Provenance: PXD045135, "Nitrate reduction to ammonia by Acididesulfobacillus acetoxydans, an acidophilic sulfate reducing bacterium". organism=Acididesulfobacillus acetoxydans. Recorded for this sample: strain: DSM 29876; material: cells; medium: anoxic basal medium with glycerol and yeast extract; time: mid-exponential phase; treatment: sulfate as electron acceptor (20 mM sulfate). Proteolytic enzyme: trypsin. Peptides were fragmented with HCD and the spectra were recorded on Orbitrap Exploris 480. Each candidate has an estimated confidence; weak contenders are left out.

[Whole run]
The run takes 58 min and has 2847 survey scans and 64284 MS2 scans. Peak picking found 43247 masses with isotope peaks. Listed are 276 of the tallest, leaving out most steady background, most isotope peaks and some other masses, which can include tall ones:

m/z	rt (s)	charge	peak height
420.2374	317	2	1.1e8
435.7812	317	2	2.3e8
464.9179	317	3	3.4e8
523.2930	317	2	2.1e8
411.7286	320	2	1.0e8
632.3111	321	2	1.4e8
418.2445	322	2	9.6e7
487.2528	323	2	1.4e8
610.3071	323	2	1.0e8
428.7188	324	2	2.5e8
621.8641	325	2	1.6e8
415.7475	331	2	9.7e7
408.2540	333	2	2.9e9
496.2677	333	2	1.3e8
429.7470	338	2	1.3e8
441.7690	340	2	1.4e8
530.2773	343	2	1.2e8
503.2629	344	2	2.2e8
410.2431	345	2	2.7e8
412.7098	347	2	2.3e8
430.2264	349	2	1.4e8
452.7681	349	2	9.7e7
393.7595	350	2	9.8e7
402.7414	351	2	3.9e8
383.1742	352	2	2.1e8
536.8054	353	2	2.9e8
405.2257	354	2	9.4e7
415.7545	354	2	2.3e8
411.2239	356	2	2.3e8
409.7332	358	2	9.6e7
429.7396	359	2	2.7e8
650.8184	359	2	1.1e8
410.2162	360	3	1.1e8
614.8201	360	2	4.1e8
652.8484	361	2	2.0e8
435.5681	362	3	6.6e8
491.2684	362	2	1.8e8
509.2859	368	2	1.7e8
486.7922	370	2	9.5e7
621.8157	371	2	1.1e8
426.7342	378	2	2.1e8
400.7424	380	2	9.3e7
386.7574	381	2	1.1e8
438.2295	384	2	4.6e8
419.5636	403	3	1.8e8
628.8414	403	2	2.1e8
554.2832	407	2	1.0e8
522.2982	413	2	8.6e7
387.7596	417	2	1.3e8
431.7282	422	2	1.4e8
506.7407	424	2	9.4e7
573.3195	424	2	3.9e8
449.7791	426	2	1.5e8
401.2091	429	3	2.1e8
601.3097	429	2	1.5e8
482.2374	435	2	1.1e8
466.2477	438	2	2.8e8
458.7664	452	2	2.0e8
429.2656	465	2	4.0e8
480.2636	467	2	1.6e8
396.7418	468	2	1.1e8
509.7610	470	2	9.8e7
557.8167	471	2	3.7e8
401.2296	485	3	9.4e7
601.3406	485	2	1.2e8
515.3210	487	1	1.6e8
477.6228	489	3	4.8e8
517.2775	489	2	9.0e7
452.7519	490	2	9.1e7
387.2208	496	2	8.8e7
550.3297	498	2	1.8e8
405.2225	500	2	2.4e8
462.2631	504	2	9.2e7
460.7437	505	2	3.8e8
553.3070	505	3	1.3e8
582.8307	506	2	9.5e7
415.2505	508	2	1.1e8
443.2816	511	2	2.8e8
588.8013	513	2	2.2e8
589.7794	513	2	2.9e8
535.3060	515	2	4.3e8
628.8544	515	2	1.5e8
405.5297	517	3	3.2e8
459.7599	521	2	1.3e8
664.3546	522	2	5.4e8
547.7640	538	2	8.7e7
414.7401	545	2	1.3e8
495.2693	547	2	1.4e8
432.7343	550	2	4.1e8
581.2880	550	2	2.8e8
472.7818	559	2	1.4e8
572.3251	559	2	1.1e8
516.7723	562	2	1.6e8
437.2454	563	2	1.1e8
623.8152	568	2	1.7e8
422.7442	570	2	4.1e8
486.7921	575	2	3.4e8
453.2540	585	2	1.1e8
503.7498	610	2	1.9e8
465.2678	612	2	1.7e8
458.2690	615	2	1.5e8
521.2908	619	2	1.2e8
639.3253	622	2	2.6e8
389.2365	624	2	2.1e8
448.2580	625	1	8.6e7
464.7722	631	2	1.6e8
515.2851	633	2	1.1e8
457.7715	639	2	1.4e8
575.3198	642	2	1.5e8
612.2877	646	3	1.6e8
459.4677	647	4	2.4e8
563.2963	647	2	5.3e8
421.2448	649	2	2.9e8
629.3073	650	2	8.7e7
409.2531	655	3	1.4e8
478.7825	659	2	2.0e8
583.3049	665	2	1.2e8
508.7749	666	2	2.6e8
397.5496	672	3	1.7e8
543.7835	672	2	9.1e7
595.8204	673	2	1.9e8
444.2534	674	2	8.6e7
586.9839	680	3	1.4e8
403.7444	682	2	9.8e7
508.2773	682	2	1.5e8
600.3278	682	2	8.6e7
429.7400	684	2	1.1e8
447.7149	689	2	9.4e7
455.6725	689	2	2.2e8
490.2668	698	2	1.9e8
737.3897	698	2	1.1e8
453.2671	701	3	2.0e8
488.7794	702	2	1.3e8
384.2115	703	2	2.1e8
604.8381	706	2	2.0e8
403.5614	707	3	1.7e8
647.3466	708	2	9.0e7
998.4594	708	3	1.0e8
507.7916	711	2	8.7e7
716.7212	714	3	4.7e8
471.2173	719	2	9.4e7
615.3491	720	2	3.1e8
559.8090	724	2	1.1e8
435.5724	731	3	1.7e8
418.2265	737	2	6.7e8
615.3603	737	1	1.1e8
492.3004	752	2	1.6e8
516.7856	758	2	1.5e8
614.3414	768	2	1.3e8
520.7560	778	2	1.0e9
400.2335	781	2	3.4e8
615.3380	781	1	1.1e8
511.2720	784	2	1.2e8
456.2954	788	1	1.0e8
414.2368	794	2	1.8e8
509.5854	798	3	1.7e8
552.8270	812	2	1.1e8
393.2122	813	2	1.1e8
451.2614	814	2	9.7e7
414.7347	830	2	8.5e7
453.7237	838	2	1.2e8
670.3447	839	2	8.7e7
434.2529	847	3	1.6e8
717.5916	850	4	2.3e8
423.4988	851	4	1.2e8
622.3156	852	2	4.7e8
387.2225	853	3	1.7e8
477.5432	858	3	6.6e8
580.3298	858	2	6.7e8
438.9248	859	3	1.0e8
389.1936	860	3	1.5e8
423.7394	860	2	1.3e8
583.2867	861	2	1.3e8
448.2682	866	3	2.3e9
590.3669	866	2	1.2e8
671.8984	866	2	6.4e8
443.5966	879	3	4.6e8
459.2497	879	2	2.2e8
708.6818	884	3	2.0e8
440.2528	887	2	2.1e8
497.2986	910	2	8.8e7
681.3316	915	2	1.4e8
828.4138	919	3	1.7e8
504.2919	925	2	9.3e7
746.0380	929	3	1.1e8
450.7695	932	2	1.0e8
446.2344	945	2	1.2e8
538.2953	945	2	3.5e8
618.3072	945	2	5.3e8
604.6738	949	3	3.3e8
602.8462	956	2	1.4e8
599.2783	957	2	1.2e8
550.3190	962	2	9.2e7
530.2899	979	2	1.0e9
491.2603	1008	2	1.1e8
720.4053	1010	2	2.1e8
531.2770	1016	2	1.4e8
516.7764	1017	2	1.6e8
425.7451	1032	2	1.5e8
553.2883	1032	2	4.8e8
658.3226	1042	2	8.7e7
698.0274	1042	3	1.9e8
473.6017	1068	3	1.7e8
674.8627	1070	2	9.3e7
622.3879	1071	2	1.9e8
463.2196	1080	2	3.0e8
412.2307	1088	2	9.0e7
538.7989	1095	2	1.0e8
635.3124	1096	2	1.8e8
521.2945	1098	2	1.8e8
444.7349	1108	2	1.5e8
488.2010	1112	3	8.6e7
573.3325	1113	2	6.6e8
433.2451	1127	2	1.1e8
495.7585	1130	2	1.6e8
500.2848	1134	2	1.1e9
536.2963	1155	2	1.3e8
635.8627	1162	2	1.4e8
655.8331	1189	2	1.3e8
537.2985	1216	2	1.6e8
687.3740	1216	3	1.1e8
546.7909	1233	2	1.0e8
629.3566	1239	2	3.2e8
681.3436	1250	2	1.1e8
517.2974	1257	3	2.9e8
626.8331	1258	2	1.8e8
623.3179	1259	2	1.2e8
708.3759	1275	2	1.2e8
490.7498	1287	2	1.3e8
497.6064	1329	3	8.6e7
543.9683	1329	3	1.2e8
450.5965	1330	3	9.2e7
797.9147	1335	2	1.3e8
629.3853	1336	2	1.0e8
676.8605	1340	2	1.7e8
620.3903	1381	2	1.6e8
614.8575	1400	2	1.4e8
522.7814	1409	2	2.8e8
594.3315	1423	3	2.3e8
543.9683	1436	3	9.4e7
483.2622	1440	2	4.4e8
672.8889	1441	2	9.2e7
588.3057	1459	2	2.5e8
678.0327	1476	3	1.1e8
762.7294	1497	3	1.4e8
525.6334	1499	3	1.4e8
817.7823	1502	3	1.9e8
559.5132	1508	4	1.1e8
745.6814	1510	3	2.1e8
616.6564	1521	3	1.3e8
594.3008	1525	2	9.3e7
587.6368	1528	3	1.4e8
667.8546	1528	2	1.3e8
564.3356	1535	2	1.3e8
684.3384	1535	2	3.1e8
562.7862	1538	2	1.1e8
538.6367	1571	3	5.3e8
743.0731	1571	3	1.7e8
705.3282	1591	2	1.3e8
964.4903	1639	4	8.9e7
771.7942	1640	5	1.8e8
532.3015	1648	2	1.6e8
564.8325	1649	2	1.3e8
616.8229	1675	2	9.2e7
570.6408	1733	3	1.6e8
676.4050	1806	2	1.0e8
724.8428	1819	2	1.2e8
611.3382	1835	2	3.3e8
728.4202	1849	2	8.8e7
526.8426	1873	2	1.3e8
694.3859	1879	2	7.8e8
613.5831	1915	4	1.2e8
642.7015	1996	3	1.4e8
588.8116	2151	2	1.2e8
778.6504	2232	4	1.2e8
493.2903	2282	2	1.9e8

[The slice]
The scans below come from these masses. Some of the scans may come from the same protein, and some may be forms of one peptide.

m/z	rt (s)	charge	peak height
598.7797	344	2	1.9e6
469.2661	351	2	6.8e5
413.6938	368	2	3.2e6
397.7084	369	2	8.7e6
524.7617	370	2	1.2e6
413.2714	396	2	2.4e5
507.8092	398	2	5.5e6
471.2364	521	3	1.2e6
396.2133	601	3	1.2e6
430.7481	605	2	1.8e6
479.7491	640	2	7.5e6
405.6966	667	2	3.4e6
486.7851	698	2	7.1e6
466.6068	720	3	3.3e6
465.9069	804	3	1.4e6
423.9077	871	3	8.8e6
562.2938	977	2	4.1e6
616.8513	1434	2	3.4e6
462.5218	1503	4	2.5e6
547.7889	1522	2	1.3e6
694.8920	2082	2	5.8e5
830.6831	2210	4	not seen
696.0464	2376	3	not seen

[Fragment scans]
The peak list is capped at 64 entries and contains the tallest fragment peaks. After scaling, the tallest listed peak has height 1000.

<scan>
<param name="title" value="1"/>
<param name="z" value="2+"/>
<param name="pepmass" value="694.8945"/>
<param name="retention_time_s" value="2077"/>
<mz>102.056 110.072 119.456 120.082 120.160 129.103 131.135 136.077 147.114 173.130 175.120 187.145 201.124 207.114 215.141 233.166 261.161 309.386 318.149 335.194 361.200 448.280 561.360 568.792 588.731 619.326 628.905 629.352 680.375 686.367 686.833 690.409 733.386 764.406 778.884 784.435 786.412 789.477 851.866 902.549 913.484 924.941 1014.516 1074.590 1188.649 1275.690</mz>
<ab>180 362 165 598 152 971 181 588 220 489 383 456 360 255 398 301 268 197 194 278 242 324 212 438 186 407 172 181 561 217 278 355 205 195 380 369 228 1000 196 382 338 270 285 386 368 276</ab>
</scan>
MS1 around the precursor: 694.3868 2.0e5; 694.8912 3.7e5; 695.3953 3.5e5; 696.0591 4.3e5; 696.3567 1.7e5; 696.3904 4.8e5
Identified fragments: y1 147.114, y3 335.194, y4 448.280, y5 561.360, y6 690.409, y7 789.477, y8 902.549, y11 1188.649, y12 1275.690, b2 201.124, y1-18 129.103, y12-18^2+ 629.352, a2 173.130, precursor-17^2+ 686.367, immonium E 102.056
Hits: {"LSNGDIVEILTSK": "90%"}

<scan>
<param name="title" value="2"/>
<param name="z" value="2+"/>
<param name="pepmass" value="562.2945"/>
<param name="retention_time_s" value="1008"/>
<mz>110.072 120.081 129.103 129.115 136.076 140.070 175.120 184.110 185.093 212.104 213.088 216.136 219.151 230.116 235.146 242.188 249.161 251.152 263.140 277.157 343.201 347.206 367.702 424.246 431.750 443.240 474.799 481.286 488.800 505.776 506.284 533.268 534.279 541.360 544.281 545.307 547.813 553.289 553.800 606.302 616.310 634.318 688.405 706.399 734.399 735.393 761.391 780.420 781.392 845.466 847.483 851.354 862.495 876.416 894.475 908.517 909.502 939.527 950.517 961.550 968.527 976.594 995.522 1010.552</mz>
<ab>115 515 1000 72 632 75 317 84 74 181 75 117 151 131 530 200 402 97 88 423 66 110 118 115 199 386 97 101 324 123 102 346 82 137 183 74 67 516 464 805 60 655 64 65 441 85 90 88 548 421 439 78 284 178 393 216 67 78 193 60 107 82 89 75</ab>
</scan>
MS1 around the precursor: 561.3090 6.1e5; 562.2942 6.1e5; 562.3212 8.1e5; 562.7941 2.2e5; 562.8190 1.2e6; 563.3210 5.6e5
Identified fragments: y1 175.120, y3 347.206, y5 533.268, y6 634.318, y7 781.392, y8 894.475, y9 995.522, b2 230.116, b3 343.201, y6-18 616.310, b2-18 212.104, b2-17 213.088, precursor-18^2+ 553.289, immonium F 120.081, immonium R 129.115
Hits: {"QTLFTGEATR": "99%"}
Likely co-fragmented peptide: LYLKYGPNR, 2+, precursor 562.32. Ions: b2 277.157, y4 443.240, y5 606.302, y6 734.399, y7 847.483, y8 1010.552

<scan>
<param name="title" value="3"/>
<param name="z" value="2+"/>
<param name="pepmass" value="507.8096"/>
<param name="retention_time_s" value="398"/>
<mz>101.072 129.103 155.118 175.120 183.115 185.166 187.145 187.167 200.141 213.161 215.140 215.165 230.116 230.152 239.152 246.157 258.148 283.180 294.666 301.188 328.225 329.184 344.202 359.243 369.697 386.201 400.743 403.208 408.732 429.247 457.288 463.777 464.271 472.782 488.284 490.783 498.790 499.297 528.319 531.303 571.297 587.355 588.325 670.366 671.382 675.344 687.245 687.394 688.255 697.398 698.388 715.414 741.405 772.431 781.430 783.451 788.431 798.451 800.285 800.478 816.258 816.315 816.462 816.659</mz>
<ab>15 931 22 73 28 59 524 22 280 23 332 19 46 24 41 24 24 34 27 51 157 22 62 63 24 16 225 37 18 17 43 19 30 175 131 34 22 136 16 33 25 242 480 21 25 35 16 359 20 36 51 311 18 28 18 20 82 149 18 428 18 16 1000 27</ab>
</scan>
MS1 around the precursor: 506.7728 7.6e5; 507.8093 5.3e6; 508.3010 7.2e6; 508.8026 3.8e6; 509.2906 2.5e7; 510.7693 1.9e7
Identified fragments: y1 175.120, y3 403.208, y4 531.303, y5 588.325, y5^2+ 294.666, y6 687.394, y6^2+ 344.202, y7 800.478, y7^2+ 400.743, y8^2+ 457.288, b2 215.140, b3 328.225, y5-17 571.297, y6-17 670.366, y7-17 783.451, a2 187.145, precursor-17^2+ 499.297, internal LV-28 185.166, internal LV 213.161
Hits: {"TILVGKNNR": "99%"}

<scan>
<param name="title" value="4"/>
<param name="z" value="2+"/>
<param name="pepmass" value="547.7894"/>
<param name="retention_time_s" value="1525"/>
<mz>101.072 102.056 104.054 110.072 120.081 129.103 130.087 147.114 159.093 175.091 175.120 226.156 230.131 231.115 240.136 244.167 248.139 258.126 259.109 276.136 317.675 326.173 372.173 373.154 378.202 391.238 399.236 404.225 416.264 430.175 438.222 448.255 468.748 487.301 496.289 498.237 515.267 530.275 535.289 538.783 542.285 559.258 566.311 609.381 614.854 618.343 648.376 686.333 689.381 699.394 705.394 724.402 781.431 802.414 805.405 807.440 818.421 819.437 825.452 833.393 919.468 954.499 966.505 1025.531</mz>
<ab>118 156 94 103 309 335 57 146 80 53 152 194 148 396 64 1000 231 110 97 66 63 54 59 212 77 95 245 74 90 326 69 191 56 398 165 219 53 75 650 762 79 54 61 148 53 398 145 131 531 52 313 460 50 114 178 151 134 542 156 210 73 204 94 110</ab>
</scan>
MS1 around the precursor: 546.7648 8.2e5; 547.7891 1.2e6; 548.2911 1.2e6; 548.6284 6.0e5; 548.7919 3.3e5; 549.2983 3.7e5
Identified fragments: y1 147.114, y2 244.167, y3 391.238, y4 448.255, y5 535.289, y6 648.376, y7 705.394, y8 819.437, y9 966.505, b2 276.136, y1-18 129.103, y1-17 130.087, y2-18 226.156, y8-17 802.414, b2-18 258.126, b2-17 259.109, b3-18 372.173, b3-17 373.154, b4-17 430.175, b7-18 686.333, b8-18 833.393, a1 101.072, a2 248.139, precursor-18^2+ 538.783, immonium F 120.081
Hits: {"QFNGLSGFPK": "99%"}
Likely co-fragmented peptide: RIEPLDTEAMAQIR, 3+, precursor 548.29. Ions: y1 175.120, b3 399.236, y3 416.264, y4 487.301, b4 496.289, y5 618.343, y6 689.381, b6 724.402, y7 818.421, b7 825.452, y8 919.468, b8 954.499, b9 1025.531

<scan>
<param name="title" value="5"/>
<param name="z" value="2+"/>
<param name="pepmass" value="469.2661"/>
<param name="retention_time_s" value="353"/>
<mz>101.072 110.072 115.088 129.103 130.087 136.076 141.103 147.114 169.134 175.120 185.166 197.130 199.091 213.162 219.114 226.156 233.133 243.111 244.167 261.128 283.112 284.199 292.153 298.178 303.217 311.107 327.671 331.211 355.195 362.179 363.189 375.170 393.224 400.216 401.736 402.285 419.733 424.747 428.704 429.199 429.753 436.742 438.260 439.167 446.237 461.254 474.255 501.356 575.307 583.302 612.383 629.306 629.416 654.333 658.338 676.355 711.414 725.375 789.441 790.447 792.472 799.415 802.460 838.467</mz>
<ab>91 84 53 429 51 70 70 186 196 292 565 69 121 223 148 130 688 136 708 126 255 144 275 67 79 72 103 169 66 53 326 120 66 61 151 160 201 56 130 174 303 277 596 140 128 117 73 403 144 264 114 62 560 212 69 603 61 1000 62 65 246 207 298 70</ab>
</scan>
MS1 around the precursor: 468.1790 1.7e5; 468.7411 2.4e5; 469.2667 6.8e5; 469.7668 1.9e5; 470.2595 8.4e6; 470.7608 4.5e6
Identified fragments: y1 175.120, y3 331.211, y4 446.237, y5 583.302, y5^2+ 292.153, y6 654.333, y6^2+ 327.671, y7 725.375, y7^2+ 363.189, y8 838.467, y8^2+ 419.733, b2 213.162, b3 284.199, a2 185.166, internal IAAH 393.224, immonium H 110.072
Hits: {"VIAAHDVGR": "95%"}
Likely co-fragmented peptide: M(+15.99)ITTTEPK, 2+, precursor 468.74. Ions: y1 147.114, y2 244.167, b2 261.128, b3 362.179, y5 575.307, y6 676.355, y7 789.441

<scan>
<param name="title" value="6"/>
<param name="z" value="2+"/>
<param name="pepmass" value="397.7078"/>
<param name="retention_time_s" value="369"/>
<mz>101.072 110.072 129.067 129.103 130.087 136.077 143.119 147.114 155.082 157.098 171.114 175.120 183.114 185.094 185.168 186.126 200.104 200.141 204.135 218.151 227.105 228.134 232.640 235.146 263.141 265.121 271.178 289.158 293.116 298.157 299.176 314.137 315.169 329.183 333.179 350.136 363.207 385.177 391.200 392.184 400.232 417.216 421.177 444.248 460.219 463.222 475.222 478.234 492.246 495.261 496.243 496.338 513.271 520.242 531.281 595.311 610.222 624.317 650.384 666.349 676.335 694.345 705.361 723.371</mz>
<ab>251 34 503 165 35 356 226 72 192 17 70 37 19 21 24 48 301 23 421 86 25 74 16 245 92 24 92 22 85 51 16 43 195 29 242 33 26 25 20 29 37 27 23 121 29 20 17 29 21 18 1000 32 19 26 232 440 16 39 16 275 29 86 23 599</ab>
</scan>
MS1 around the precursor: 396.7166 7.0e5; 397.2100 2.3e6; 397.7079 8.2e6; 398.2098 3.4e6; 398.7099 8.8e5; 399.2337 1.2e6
Identified fragments: y1 147.114, y2 204.135, y3 333.179, y4 496.243, y5 595.311, y5^2+ 298.157, y6 666.349, y7 723.371, b2 129.067, b3 200.104, b4 299.176, y1-18 129.103, y1-17 130.087, y2-18 186.126, y3-18 315.169, y4-18 478.234, y7-18 705.361, a2 101.072, a4 271.178, internal AV-28 143.119, internal AV 171.114, internal GAV 228.134, internal VY-28 235.146, internal VY 263.141, internal YE-28 265.121, internal YE 293.116, internal YEG 350.136, internal GAVY 391.200, internal VYE 392.184, internal AVYE 463.222, immonium Y 136.077
Hits: {"AGAVYEGK": "99%"}

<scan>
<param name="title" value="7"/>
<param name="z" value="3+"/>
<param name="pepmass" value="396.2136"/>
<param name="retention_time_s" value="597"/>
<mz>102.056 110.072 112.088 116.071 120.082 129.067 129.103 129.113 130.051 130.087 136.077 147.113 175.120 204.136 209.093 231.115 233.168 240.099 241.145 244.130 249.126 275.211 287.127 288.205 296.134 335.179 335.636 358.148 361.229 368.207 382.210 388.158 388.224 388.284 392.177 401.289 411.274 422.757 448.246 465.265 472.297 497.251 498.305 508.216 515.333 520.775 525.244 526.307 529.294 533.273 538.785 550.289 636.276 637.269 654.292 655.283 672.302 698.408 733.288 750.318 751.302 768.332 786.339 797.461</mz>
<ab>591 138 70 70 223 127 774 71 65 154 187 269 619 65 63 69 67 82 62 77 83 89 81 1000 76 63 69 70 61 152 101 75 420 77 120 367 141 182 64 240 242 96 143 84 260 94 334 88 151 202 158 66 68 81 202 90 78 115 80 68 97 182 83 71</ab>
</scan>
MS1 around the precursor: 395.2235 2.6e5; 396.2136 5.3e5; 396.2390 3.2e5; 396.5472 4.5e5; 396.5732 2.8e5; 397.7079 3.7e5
Identified fragments: y1 175.120, y2 288.205, y3 401.289, y4 515.333, y7^2+ 465.265, y8^2+ 529.294, b5 672.302, b6 786.339, y4-17 498.305, b2-18 240.099, b4-18 525.244, b5-18 654.292, b6-18 768.332, a1 102.056, immonium R-17 112.088, immonium R 129.113
Hits: {"EQREENILR": "99%"}

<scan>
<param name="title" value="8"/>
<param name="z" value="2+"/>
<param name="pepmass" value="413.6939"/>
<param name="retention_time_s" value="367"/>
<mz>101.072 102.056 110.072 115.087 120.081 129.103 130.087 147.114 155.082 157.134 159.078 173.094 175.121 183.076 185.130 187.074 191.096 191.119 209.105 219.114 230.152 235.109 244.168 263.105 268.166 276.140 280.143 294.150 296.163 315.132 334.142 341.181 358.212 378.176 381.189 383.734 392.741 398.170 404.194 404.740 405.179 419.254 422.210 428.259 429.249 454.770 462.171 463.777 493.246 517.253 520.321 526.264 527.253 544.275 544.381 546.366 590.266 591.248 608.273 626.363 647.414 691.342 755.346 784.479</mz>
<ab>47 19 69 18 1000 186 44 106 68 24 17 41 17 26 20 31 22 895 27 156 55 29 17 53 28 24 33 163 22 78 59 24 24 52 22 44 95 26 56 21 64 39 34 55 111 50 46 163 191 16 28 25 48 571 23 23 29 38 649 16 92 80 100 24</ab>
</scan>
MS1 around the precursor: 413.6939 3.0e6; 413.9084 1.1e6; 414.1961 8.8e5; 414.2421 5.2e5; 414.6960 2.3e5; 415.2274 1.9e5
Identified fragments: y1 147.114, y2 294.150, y3 422.210, y4 493.246, y5 608.273, y6 755.346, y6^2+ 378.176, b2 219.114, b3 334.142, b4 405.179, y1-18 129.103, y1-17 130.087, y2-64 230.152, y2-18 276.140, y3-64 358.212, y4-64 429.249, y5-64 544.275, y5-18 590.266, y5-17 591.248, y6-64 691.342, a2 191.119, internal DA-28 159.078, internal DA 187.074, internal FD-28 235.109, internal FD 263.105, internal DAQ 315.132, internal DAQM(+15.99) 462.171, immonium Q 101.072, immonium F 120.081
Hits: {"AFDAQM(+15.99)K": "99%"}

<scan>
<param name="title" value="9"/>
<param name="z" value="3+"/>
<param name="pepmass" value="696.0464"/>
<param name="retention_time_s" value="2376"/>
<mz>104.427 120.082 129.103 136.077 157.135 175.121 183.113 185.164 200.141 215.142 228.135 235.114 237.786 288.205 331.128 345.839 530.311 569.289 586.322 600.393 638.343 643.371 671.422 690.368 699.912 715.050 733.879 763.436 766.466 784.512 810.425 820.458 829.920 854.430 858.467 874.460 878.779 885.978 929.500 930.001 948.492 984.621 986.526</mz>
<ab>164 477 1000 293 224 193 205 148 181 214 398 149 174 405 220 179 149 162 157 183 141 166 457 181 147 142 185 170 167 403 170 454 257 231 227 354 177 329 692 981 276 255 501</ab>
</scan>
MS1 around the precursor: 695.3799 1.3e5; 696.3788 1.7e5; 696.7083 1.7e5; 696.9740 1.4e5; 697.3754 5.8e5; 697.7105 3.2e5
Identified fragments: y1 175.121, y10^2+ 586.322, y13^2+ 763.436, y14^2+ 820.458, y15^2+ 885.978, y16^2+ 929.500, y17^2+ 986.526, b2 228.135, a2 200.141, y16^2+ 13C 930.001
Hits: {"INSMNQLLRIEETLTGPR selected as M+1": "90%"}

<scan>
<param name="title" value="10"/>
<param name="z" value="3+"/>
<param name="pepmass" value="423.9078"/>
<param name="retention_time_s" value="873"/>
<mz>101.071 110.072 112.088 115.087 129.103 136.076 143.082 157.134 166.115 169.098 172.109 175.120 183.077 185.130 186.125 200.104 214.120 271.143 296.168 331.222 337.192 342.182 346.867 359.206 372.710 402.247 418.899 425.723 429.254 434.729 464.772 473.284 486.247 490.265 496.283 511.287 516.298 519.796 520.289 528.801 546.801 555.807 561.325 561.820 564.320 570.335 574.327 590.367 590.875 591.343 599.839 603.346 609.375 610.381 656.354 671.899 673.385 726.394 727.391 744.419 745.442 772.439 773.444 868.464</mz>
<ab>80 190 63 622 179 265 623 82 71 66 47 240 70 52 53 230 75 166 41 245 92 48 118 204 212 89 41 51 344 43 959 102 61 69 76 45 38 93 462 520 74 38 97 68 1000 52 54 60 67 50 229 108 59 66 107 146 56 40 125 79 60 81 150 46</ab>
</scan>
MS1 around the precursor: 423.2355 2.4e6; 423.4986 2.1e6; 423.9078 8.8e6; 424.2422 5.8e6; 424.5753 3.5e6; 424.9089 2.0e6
Identified fragments: y1 175.120, y2 331.222, y2^2+ 166.115, y6^2+ 337.192, y7 744.419, y7^2+ 372.710, y8^2+ 429.254, y9^2+ 464.772, y10^2+ 528.801, y11^2+ 564.320, y12^2+ 599.839, b2 143.082, b3 214.120, b4 342.182, y4-17 486.247, y6-17 656.354, y7-17 727.391, y10-18^2+ 519.796, y10-17^2+ 520.289, y11-17^2+ 555.807, a2 115.087, a3 186.125, internal AL-28 157.134, internal AQ-28 172.109, internal AL 185.130, internal AQ 200.104, internal AAQ 271.143, immonium Q 101.071, immonium R-17 112.088
Hits: {"AAAQALAGLGDRR": "99%"}

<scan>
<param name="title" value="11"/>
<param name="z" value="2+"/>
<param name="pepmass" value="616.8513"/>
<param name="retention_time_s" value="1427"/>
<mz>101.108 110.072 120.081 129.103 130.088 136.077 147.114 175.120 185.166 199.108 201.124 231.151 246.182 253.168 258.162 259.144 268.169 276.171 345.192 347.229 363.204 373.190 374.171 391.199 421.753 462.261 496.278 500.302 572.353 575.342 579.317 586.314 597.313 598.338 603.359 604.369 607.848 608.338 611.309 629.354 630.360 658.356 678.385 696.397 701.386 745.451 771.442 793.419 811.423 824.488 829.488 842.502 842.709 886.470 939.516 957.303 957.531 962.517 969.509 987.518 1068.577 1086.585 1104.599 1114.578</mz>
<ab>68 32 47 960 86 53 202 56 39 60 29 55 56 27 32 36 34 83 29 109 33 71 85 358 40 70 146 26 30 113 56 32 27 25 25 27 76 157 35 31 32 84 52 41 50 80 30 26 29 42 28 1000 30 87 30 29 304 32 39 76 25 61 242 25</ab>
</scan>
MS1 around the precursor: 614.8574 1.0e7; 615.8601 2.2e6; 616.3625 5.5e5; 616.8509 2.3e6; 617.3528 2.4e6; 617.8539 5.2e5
Identified fragments: y1 147.114, y2 246.182, y3 347.229, y4 462.261, y5 575.342, y7 745.451, y8 842.502, y8^2+ 421.753, y9 957.531, y10 1104.599, b2 276.171, b3 391.199, b6 658.356, b7 771.442, b8 886.470, b9 987.518, b10 1086.585, y1-18 129.103, y1-17 130.088, y8-18 824.488, y9-18 939.516, b2-18 258.162, b2-17 259.144, b3-18 373.190, b3-17 374.171, b9-18 969.509, b10-18 1068.577, a1 101.108, a3 363.204, a6 630.360, precursor-18^2+ 607.848, precursor-17^2+ 608.338, internal TV 201.124, internal PGI 268.169, internal PGILD 496.278, immonium F 120.081
Hits: {"KFDPGILDTVK": "99%"}

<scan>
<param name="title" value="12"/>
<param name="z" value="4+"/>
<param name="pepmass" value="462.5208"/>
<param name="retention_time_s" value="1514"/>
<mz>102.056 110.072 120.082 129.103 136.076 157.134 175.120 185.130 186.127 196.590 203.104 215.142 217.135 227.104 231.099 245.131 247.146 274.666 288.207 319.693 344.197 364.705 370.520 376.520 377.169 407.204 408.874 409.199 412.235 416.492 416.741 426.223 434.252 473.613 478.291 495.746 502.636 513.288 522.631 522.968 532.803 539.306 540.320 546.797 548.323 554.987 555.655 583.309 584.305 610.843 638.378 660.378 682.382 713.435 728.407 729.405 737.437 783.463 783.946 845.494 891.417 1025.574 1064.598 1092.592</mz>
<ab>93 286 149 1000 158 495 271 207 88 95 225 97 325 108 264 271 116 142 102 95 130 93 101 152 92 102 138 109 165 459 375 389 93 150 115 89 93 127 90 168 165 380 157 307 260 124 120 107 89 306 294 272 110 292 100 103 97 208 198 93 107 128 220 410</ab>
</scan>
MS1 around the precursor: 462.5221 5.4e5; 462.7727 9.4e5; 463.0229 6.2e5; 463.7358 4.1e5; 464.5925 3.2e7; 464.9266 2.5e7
Identified fragments: y1 175.120, y3 426.223, y4 539.306, y5 638.378, y5^2+ 319.693, y6 737.437, y9 1092.592, y9^2+ 546.797, y10^2+ 610.843, y11^2+ 660.378, y12^3+ 473.613, y13^3+ 522.631, y14^3+ 554.987, y14^4+ 416.492, y15^4+ 434.252, b2 185.130, y3-17 409.199, a2 157.134, internal PFV 344.197, immonium E 102.056, immonium H 110.072, immonium F 120.082, y14^4+ 13C 416.741, y13^3+ 13C 522.968
Hits: {"LAPFVVKPEEVVINHR": "99%"}

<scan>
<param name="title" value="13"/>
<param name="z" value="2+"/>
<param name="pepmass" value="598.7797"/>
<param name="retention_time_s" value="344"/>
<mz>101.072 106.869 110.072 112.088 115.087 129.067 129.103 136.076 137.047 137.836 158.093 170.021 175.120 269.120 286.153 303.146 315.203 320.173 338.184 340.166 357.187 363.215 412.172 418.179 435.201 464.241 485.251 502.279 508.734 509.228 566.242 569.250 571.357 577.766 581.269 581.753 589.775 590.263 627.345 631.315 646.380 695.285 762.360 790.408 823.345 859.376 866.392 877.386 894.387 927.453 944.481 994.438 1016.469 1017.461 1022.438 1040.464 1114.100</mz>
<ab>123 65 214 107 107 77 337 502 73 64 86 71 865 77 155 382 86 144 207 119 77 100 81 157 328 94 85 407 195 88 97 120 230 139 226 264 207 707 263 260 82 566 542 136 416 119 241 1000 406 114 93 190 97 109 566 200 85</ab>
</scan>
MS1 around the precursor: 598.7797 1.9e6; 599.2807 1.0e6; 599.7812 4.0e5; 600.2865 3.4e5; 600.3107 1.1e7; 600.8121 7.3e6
Identified fragments: y1 175.120, y4 502.279, y5 631.315, y6 762.360, y7 877.386, b2 320.173, b3 435.201, b4 566.242, b5 695.285, b6 823.345, b6^2+ 412.172, b7 894.387, b8 1022.438, y1-17 158.093, y2-17 286.153, y3-17 357.187, y4-17 485.251, y7-18 859.376, y8-17 1016.469, y8-17^2+ 508.734, b2-17 303.146, b3-17 418.179, a7 866.392, precursor-18^2+ 589.775, precursor-17^2+ 590.263, immonium Q 101.072, immonium R-17 112.088, immonium Y 136.076
Hits: {"YRDMEQAQR": "99%"}

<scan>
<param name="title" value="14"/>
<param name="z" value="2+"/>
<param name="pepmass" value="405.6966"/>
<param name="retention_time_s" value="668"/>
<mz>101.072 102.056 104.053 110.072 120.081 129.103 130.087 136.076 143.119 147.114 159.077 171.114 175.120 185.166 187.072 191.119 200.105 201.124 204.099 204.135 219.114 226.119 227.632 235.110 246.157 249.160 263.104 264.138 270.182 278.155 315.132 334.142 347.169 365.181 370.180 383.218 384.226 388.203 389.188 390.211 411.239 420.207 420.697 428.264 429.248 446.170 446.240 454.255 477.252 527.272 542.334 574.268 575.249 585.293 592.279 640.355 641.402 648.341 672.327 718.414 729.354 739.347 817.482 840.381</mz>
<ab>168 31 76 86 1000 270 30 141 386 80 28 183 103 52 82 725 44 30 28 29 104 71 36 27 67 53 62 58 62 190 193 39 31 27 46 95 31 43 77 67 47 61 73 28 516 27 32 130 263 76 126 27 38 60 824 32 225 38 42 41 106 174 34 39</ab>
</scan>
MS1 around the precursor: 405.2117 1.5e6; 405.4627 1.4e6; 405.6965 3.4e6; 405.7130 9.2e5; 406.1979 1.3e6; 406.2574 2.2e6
Compared with scan 8, the neutral mass is about 15.99 Da lighter. Shared peaks include scan 8's b2, b3 and y1. Moved by the same mass, divided by the ion's charge: scan 8's y2 to 278.155, y4 to 477.252, y5 to 592.279, y6 to 739.347, y6^2+ to 370.180.
Identified fragments: y1 147.114, y2 278.155, y4 477.252, y5 592.279, y6 739.347, y6^2+ 370.180, b2 219.114, b3 334.142, y1-18 129.103, y1-17 130.087, y3-18 388.203, y3-17 389.188, y5-18 574.268, y5-17 575.249, a2 191.119, internal DA-28 159.077, internal DA 187.072, internal AQ 200.105, internal FD-28 235.110, internal FD 263.104, internal DAQ 315.132, internal DAQM 446.170, immonium Q 101.072, immonium M 104.053, immonium F 120.081
Hits: {"AFDAQMK": "95%"}
Likely co-fragmented peptide: LYKQDIQGSMAHAR, 4+, precursor 405.21. Ions: y1 175.120, y2 246.157, y3 383.218, y4 454.255, y5 585.293, b5 648.341, y6 672.327, y7 729.354

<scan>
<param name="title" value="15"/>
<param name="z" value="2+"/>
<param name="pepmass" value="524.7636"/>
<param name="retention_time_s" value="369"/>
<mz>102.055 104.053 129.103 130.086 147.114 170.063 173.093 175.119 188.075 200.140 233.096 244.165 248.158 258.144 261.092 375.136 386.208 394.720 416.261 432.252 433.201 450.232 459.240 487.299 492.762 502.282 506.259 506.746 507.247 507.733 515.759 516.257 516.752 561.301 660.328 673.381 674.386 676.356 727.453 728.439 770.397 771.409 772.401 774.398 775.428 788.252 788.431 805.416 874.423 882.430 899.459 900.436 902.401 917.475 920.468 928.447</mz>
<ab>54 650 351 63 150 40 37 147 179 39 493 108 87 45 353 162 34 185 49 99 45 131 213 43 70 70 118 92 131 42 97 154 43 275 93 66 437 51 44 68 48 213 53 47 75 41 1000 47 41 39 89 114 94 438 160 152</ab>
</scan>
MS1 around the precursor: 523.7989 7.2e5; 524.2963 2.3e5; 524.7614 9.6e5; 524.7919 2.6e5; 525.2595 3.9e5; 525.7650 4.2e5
Identified fragments: y1 147.114, y4 561.301, y5 674.386, y6 788.431, y6^2+ 394.720, y7 917.475, y7^2+ 459.240, b2 261.092, b3 375.136, b7 902.401, y1-18 129.103, y1-17 130.086, y2-18 258.144, y6-17 771.409, y6-17^2+ 386.208, y7-18 899.459, y7-18^2+ 450.232, a2 233.096, precursor-18^2+ 515.759, immonium E 102.055, immonium M 104.053
Hits: {"MENLEREK": "99%"}

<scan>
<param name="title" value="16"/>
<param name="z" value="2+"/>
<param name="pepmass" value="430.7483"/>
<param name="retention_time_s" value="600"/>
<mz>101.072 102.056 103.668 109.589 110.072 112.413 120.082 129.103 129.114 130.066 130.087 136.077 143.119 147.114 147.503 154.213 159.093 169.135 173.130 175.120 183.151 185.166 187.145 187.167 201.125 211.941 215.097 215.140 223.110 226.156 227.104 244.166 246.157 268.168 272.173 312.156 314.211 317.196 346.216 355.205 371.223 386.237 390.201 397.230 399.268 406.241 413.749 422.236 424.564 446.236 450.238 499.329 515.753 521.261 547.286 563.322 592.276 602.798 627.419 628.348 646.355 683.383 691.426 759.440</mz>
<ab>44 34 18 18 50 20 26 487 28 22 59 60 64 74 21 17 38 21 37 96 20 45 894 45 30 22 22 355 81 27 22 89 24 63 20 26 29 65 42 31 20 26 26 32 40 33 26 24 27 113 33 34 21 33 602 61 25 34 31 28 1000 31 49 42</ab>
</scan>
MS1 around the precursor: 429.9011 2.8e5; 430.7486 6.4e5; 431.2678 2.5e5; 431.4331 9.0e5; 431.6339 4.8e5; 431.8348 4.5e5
Identified fragments: y1 175.120, y2 246.157, y3 317.196, y4 446.236, y5 547.286, y6 646.355, y7 759.440, b2 215.140, b3 314.211, y6-18 628.348, a2 187.145, precursor-17^2+ 422.236, internal VT-28 173.130, internal VT 201.125, immonium E 102.056, immonium R 129.114
Hits: {"TLVTEAAR": "99%"}

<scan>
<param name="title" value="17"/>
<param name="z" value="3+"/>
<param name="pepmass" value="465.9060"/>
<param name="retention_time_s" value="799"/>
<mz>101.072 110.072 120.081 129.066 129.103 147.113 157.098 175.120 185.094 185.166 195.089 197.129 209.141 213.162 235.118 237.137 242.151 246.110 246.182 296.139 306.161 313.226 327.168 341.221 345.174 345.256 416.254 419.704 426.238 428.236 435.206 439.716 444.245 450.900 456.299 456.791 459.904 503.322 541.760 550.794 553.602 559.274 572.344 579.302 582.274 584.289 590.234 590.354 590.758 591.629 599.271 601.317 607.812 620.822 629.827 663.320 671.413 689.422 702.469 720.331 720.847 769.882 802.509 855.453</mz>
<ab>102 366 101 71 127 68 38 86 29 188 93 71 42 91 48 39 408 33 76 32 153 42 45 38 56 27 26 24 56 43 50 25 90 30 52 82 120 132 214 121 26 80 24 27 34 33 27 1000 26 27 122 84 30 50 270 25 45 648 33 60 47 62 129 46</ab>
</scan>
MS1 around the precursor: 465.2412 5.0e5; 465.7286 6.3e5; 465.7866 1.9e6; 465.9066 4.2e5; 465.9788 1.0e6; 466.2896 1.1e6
Identified fragments: y1 175.120, y2 306.161, y3 435.206, y9^2+ 550.794, y10^2+ 601.317, y11^2+ 629.827, b2 195.089, b3 296.139, y7-17 855.453, y7-17^2+ 428.236, y11-18^2+ 620.822, precursor-18^3+ 459.904, immonium H 110.072
Hits: {"HGTPMPIRAEMR": "99%"}
Likely co-fragmented peptide: GALVSGTVVK, 2+, precursor 465.79. Ions: b2 129.066, y1 147.113, b3 242.151, y2 246.182, b4 341.221, y5 503.322, y6 590.354, y7 689.422, y8 802.509

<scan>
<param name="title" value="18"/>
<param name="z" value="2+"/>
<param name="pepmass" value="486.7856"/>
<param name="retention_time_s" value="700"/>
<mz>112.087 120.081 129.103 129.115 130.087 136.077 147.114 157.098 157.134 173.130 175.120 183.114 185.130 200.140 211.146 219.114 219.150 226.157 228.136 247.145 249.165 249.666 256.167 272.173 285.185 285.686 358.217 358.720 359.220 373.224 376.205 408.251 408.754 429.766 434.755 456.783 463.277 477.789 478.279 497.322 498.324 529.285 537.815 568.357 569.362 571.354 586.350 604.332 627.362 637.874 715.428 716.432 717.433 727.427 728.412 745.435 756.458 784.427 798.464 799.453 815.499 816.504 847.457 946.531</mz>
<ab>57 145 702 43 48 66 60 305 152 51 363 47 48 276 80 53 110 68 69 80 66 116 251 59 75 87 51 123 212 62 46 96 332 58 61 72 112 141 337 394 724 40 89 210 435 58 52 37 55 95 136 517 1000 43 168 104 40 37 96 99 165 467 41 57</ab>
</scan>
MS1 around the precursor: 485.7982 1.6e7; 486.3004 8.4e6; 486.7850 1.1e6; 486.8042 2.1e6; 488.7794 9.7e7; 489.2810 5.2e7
Identified fragments: none
Hits: unassigned

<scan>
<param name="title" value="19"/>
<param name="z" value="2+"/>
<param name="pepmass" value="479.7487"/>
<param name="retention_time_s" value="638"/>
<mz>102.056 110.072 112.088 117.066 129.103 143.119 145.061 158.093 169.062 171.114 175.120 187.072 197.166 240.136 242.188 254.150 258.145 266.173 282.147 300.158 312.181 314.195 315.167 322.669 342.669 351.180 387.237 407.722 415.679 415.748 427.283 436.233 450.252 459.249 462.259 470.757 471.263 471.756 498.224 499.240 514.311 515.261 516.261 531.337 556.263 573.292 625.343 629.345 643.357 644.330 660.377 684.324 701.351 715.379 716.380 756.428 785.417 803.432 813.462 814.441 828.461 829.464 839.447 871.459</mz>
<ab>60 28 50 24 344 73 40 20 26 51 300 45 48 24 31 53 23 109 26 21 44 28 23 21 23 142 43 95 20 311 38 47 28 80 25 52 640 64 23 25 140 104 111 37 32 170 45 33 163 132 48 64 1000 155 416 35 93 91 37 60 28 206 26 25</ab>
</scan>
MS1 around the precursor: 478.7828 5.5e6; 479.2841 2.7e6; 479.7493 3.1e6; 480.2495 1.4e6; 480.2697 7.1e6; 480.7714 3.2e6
Identified fragments: y1 175.120, y2 312.181, y3 459.249, y4 573.292, y5 644.330, y5^2+ 322.669, y6 701.351, y6^2+ 351.180, y7 814.441, y7^2+ 407.722, y8 871.459, y8^2+ 436.233, b2 145.061, b3 258.145, b4 315.167, y1-17 158.093, y4-17 556.263, y6-17 684.324, y6-17^2+ 342.669, b3-18 240.136, a2 117.066, immonium H 110.072, immonium R-17 112.088
Hits: {"SGIGANFHR": "99%"}

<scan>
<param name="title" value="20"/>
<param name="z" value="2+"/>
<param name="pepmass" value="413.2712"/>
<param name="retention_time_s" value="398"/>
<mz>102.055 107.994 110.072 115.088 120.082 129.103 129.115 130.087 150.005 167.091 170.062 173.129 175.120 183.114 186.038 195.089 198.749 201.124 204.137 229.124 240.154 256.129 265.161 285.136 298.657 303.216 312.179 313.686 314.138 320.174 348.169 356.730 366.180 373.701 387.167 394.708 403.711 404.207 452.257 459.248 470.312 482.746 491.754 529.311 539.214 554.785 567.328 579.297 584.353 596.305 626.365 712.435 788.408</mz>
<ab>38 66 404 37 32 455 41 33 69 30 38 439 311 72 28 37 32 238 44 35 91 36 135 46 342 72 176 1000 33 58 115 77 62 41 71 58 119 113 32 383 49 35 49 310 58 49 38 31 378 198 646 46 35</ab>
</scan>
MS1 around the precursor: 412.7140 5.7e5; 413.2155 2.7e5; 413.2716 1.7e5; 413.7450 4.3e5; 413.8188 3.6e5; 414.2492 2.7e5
Identified fragments: y1 175.120, y4 470.312, y5 584.353, y6^2+ 356.730, y5-17 567.328, immonium R 129.115
Hits: {"IKNVVPR": "90%"}

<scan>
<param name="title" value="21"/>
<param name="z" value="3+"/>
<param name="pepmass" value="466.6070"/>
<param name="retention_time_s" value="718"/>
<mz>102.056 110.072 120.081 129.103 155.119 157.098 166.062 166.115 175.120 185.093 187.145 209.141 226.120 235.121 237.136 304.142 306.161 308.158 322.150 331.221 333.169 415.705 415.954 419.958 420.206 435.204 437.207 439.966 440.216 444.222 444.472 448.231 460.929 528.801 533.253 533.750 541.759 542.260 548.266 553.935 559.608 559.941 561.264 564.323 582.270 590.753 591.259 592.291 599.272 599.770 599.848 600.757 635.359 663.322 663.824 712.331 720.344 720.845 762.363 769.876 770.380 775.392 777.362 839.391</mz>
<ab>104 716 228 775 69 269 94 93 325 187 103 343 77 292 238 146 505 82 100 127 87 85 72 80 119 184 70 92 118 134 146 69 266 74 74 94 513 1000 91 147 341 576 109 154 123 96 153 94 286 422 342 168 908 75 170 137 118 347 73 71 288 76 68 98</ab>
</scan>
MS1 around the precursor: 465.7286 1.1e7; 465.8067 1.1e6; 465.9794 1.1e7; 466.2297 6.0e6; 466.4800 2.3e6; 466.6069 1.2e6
Compared with scan 10, this peptide measures about 128.10 Da heavier. The peaks in common include scan 10's y1, y2, y2^2+, y10^2+ and y11^2+.
Identified fragments: y1 175.120, y2 331.221, y2^2+ 166.115, y10^2+ 528.801, y11^2+ 564.323, y13^2+ 635.359, precursor-17^3+ 460.929
Hits: {"KAAAQALAGLGDRR": "90%"}

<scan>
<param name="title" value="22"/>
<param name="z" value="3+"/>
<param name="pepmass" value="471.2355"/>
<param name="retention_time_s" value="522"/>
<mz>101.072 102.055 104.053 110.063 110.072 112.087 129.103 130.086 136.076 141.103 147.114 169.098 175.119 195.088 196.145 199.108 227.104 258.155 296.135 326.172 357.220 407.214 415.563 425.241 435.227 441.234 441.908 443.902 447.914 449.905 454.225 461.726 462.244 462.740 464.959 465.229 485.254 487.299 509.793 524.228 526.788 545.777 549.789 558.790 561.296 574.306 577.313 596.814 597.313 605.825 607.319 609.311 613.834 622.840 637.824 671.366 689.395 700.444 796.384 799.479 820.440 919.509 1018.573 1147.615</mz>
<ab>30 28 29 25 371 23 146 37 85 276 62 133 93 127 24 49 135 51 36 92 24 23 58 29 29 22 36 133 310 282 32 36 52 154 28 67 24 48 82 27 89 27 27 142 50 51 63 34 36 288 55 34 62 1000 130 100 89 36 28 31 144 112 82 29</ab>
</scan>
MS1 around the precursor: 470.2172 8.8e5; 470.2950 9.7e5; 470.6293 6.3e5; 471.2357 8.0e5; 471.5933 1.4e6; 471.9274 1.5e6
Compared with scan 17, the neutral mass is about 15.99 Da heavier. The peaks in common include that scan's b2, b3 and y1. Moved by the same mass, divided by the ion's charge: that scan's y9^2+ to 558.790, y10^2+ to 609.311, y11^2+ to 637.824.
Identified fragments: y1 175.119, y9^2+ 558.790, y10^2+ 609.311, y11^2+ 637.824, b2 195.088, b3 296.135, b5 524.228, b10^2+ 545.777, y2-64 258.155, y9-64^2+ 526.788, y9-18^2+ 549.789, y10-64^2+ 577.313, y11-64^2+ 605.825, precursor-64^3+ 449.905, precursor-18^3+ 465.229, immonium E 102.055, immonium M 104.053, immonium H 110.072, immonium R-17 112.087
Hits: {"HGTPMPIRAEM(+15.99)R": "90%"}

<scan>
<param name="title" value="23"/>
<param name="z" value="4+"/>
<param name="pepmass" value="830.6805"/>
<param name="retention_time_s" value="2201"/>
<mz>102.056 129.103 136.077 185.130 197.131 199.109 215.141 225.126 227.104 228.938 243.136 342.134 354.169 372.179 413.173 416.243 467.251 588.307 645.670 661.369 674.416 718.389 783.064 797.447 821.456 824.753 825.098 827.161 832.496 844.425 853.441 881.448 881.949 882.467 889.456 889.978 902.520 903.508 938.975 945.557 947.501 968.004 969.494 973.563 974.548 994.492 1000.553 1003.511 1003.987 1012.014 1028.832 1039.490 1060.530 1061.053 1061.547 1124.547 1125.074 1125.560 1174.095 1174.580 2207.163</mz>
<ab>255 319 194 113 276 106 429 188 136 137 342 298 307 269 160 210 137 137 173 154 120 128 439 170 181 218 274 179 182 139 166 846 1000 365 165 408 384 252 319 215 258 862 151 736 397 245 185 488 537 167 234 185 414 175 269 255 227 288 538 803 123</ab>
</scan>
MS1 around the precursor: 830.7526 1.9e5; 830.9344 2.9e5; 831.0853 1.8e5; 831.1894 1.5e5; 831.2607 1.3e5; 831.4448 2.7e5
Identified fragments: y8 903.508, y14^2+ 797.447, y17^2+ 968.004, y17^3+ 645.670, y18^2+ 1003.511, y19^2+ 1061.053, y20^2+ 1125.560, y21^2+ 1174.095, y21^3+ 783.064, b5 661.369, b7^2+ 416.243, b8 902.520, b9 973.563, y15-17^2+ 853.441, a9 945.557, internal PED 342.134, immonium E 102.056, immonium Y 136.077, y19^2+ 13C 1061.547
Hits: {"RDLYLLGAAPEDAPDEPTHLELGFKEGIPR": "90%"}

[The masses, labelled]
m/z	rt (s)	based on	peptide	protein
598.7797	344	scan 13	YRDMEQAQR	HEAT repeat protein (A0A8S0Y3U3)
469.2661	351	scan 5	VIAAHDVGR	Aldehyde oxidase and xanthine dehydrogenase, a/b hammerhead domain protein (A0A8S0WR06)
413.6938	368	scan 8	AFDAQM(+15.99)K	Bacterial extracellular solute-binding protein (A0A8S0XBP5)
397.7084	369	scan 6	AGAVYEGK	argG
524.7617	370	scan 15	MENLEREK	DNA protecting protein DprA (A0A8S0WHB3)
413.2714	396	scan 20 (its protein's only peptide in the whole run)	IKNVVPR	eno (rests on one peptide)
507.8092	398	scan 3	TILVGKNNR	rqcH
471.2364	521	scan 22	HGTPMPIRAEM(+15.99)R	Bacterial extracellular solute-binding protein (A0A8S0XBP5)
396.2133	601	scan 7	EQREENILR	GTP diphosphokinase (A0A8S0XXG4)
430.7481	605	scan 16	TLVTEAAR	Aldehyde oxidase and xanthine dehydrogenase, a/b hammerhead domain protein (A0A8S0WR06)
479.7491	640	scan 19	SGIGANFHR	Aldehyde oxidase and xanthine dehydrogenase, a/b hammerhead domain protein (A0A8S0WR06)
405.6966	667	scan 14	AFDAQMK	Bacterial extracellular solute-binding protein (A0A8S0XBP5)
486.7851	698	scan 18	no label	-
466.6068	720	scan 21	KAAAQALAGLGDRR	HEAT repeat protein (A0A8S0Y3U3)
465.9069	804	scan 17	HGTPMPIRAEMR	Bacterial extracellular solute-binding protein (A0A8S0XBP5)
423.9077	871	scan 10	AAAQALAGLGDRR	HEAT repeat protein (A0A8S0Y3U3)
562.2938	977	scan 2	QTLFTGEATR	Aldehyde oxidase and xanthine dehydrogenase, a/b hammerhead domain protein (A0A8S0WR06)
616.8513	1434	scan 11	KFDPGILDTVK	Bacterial extracellular solute-binding protein (A0A8S0XBP5)
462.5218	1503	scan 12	LAPFVVKPEEVVINHR	5-dehydro-4-deoxy-D-glucuronate isomerase (A0A8S0WRE0)
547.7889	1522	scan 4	QFNGLSGFPK	dxs
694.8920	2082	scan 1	LSNGDIVEILTSK	GTP diphosphokinase (A0A8S0XXG4)
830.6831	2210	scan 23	RDLYLLGAAPEDAPDEPTHLELGFKEGIPR	argG
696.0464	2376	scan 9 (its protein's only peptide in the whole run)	INSMNQLLRIEETLTGPR selected as M+1	eno (rests on one peptide)

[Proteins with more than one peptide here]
- Scans 1 and 7: 2 peptides of GTP diphosphokinase (DEACI_2374, A0A8S0XXG4). These scans cover residues 436-448 and 477-485 of its 722 residues.
- Scans 2, 5, 16 and 19: 4 peptides of Aldehyde oxidase and xanthine dehydrogenase, a/b hammerhead domain protein (DEACI_0286, A0A8S0WR06). These scans cover residues 160-168, 207-214, 660-669 and 734-742 of its 882 residues.
- Scans 6 and 23: 2 peptides of Argininosuccinate synthase (argG, A0A8S0VW08). These scans cover residues 77-84 and 198-227 of its 401 residues.
- Scans 8, 11, 14, 17 and 22: 3 peptides of Bacterial extracellular solute-binding protein (DEACI_0577, A0A8S0XBP5). These scans cover residues 58-64, 132-142 and 372-383 of its 424 residues.
- Scans 9 and 20: 2 peptides of Enolase (eno, A0A8S0WXD0). These scans cover residues 4-10 and 395-412 of its 427 residues.
- Scans 10, 13 and 21: 3 peptides of HEAT repeat protein (DEACI_2826, A0A8S0Y3U3). These scans cover residues 304-312 and 415-428 of its 460 residues.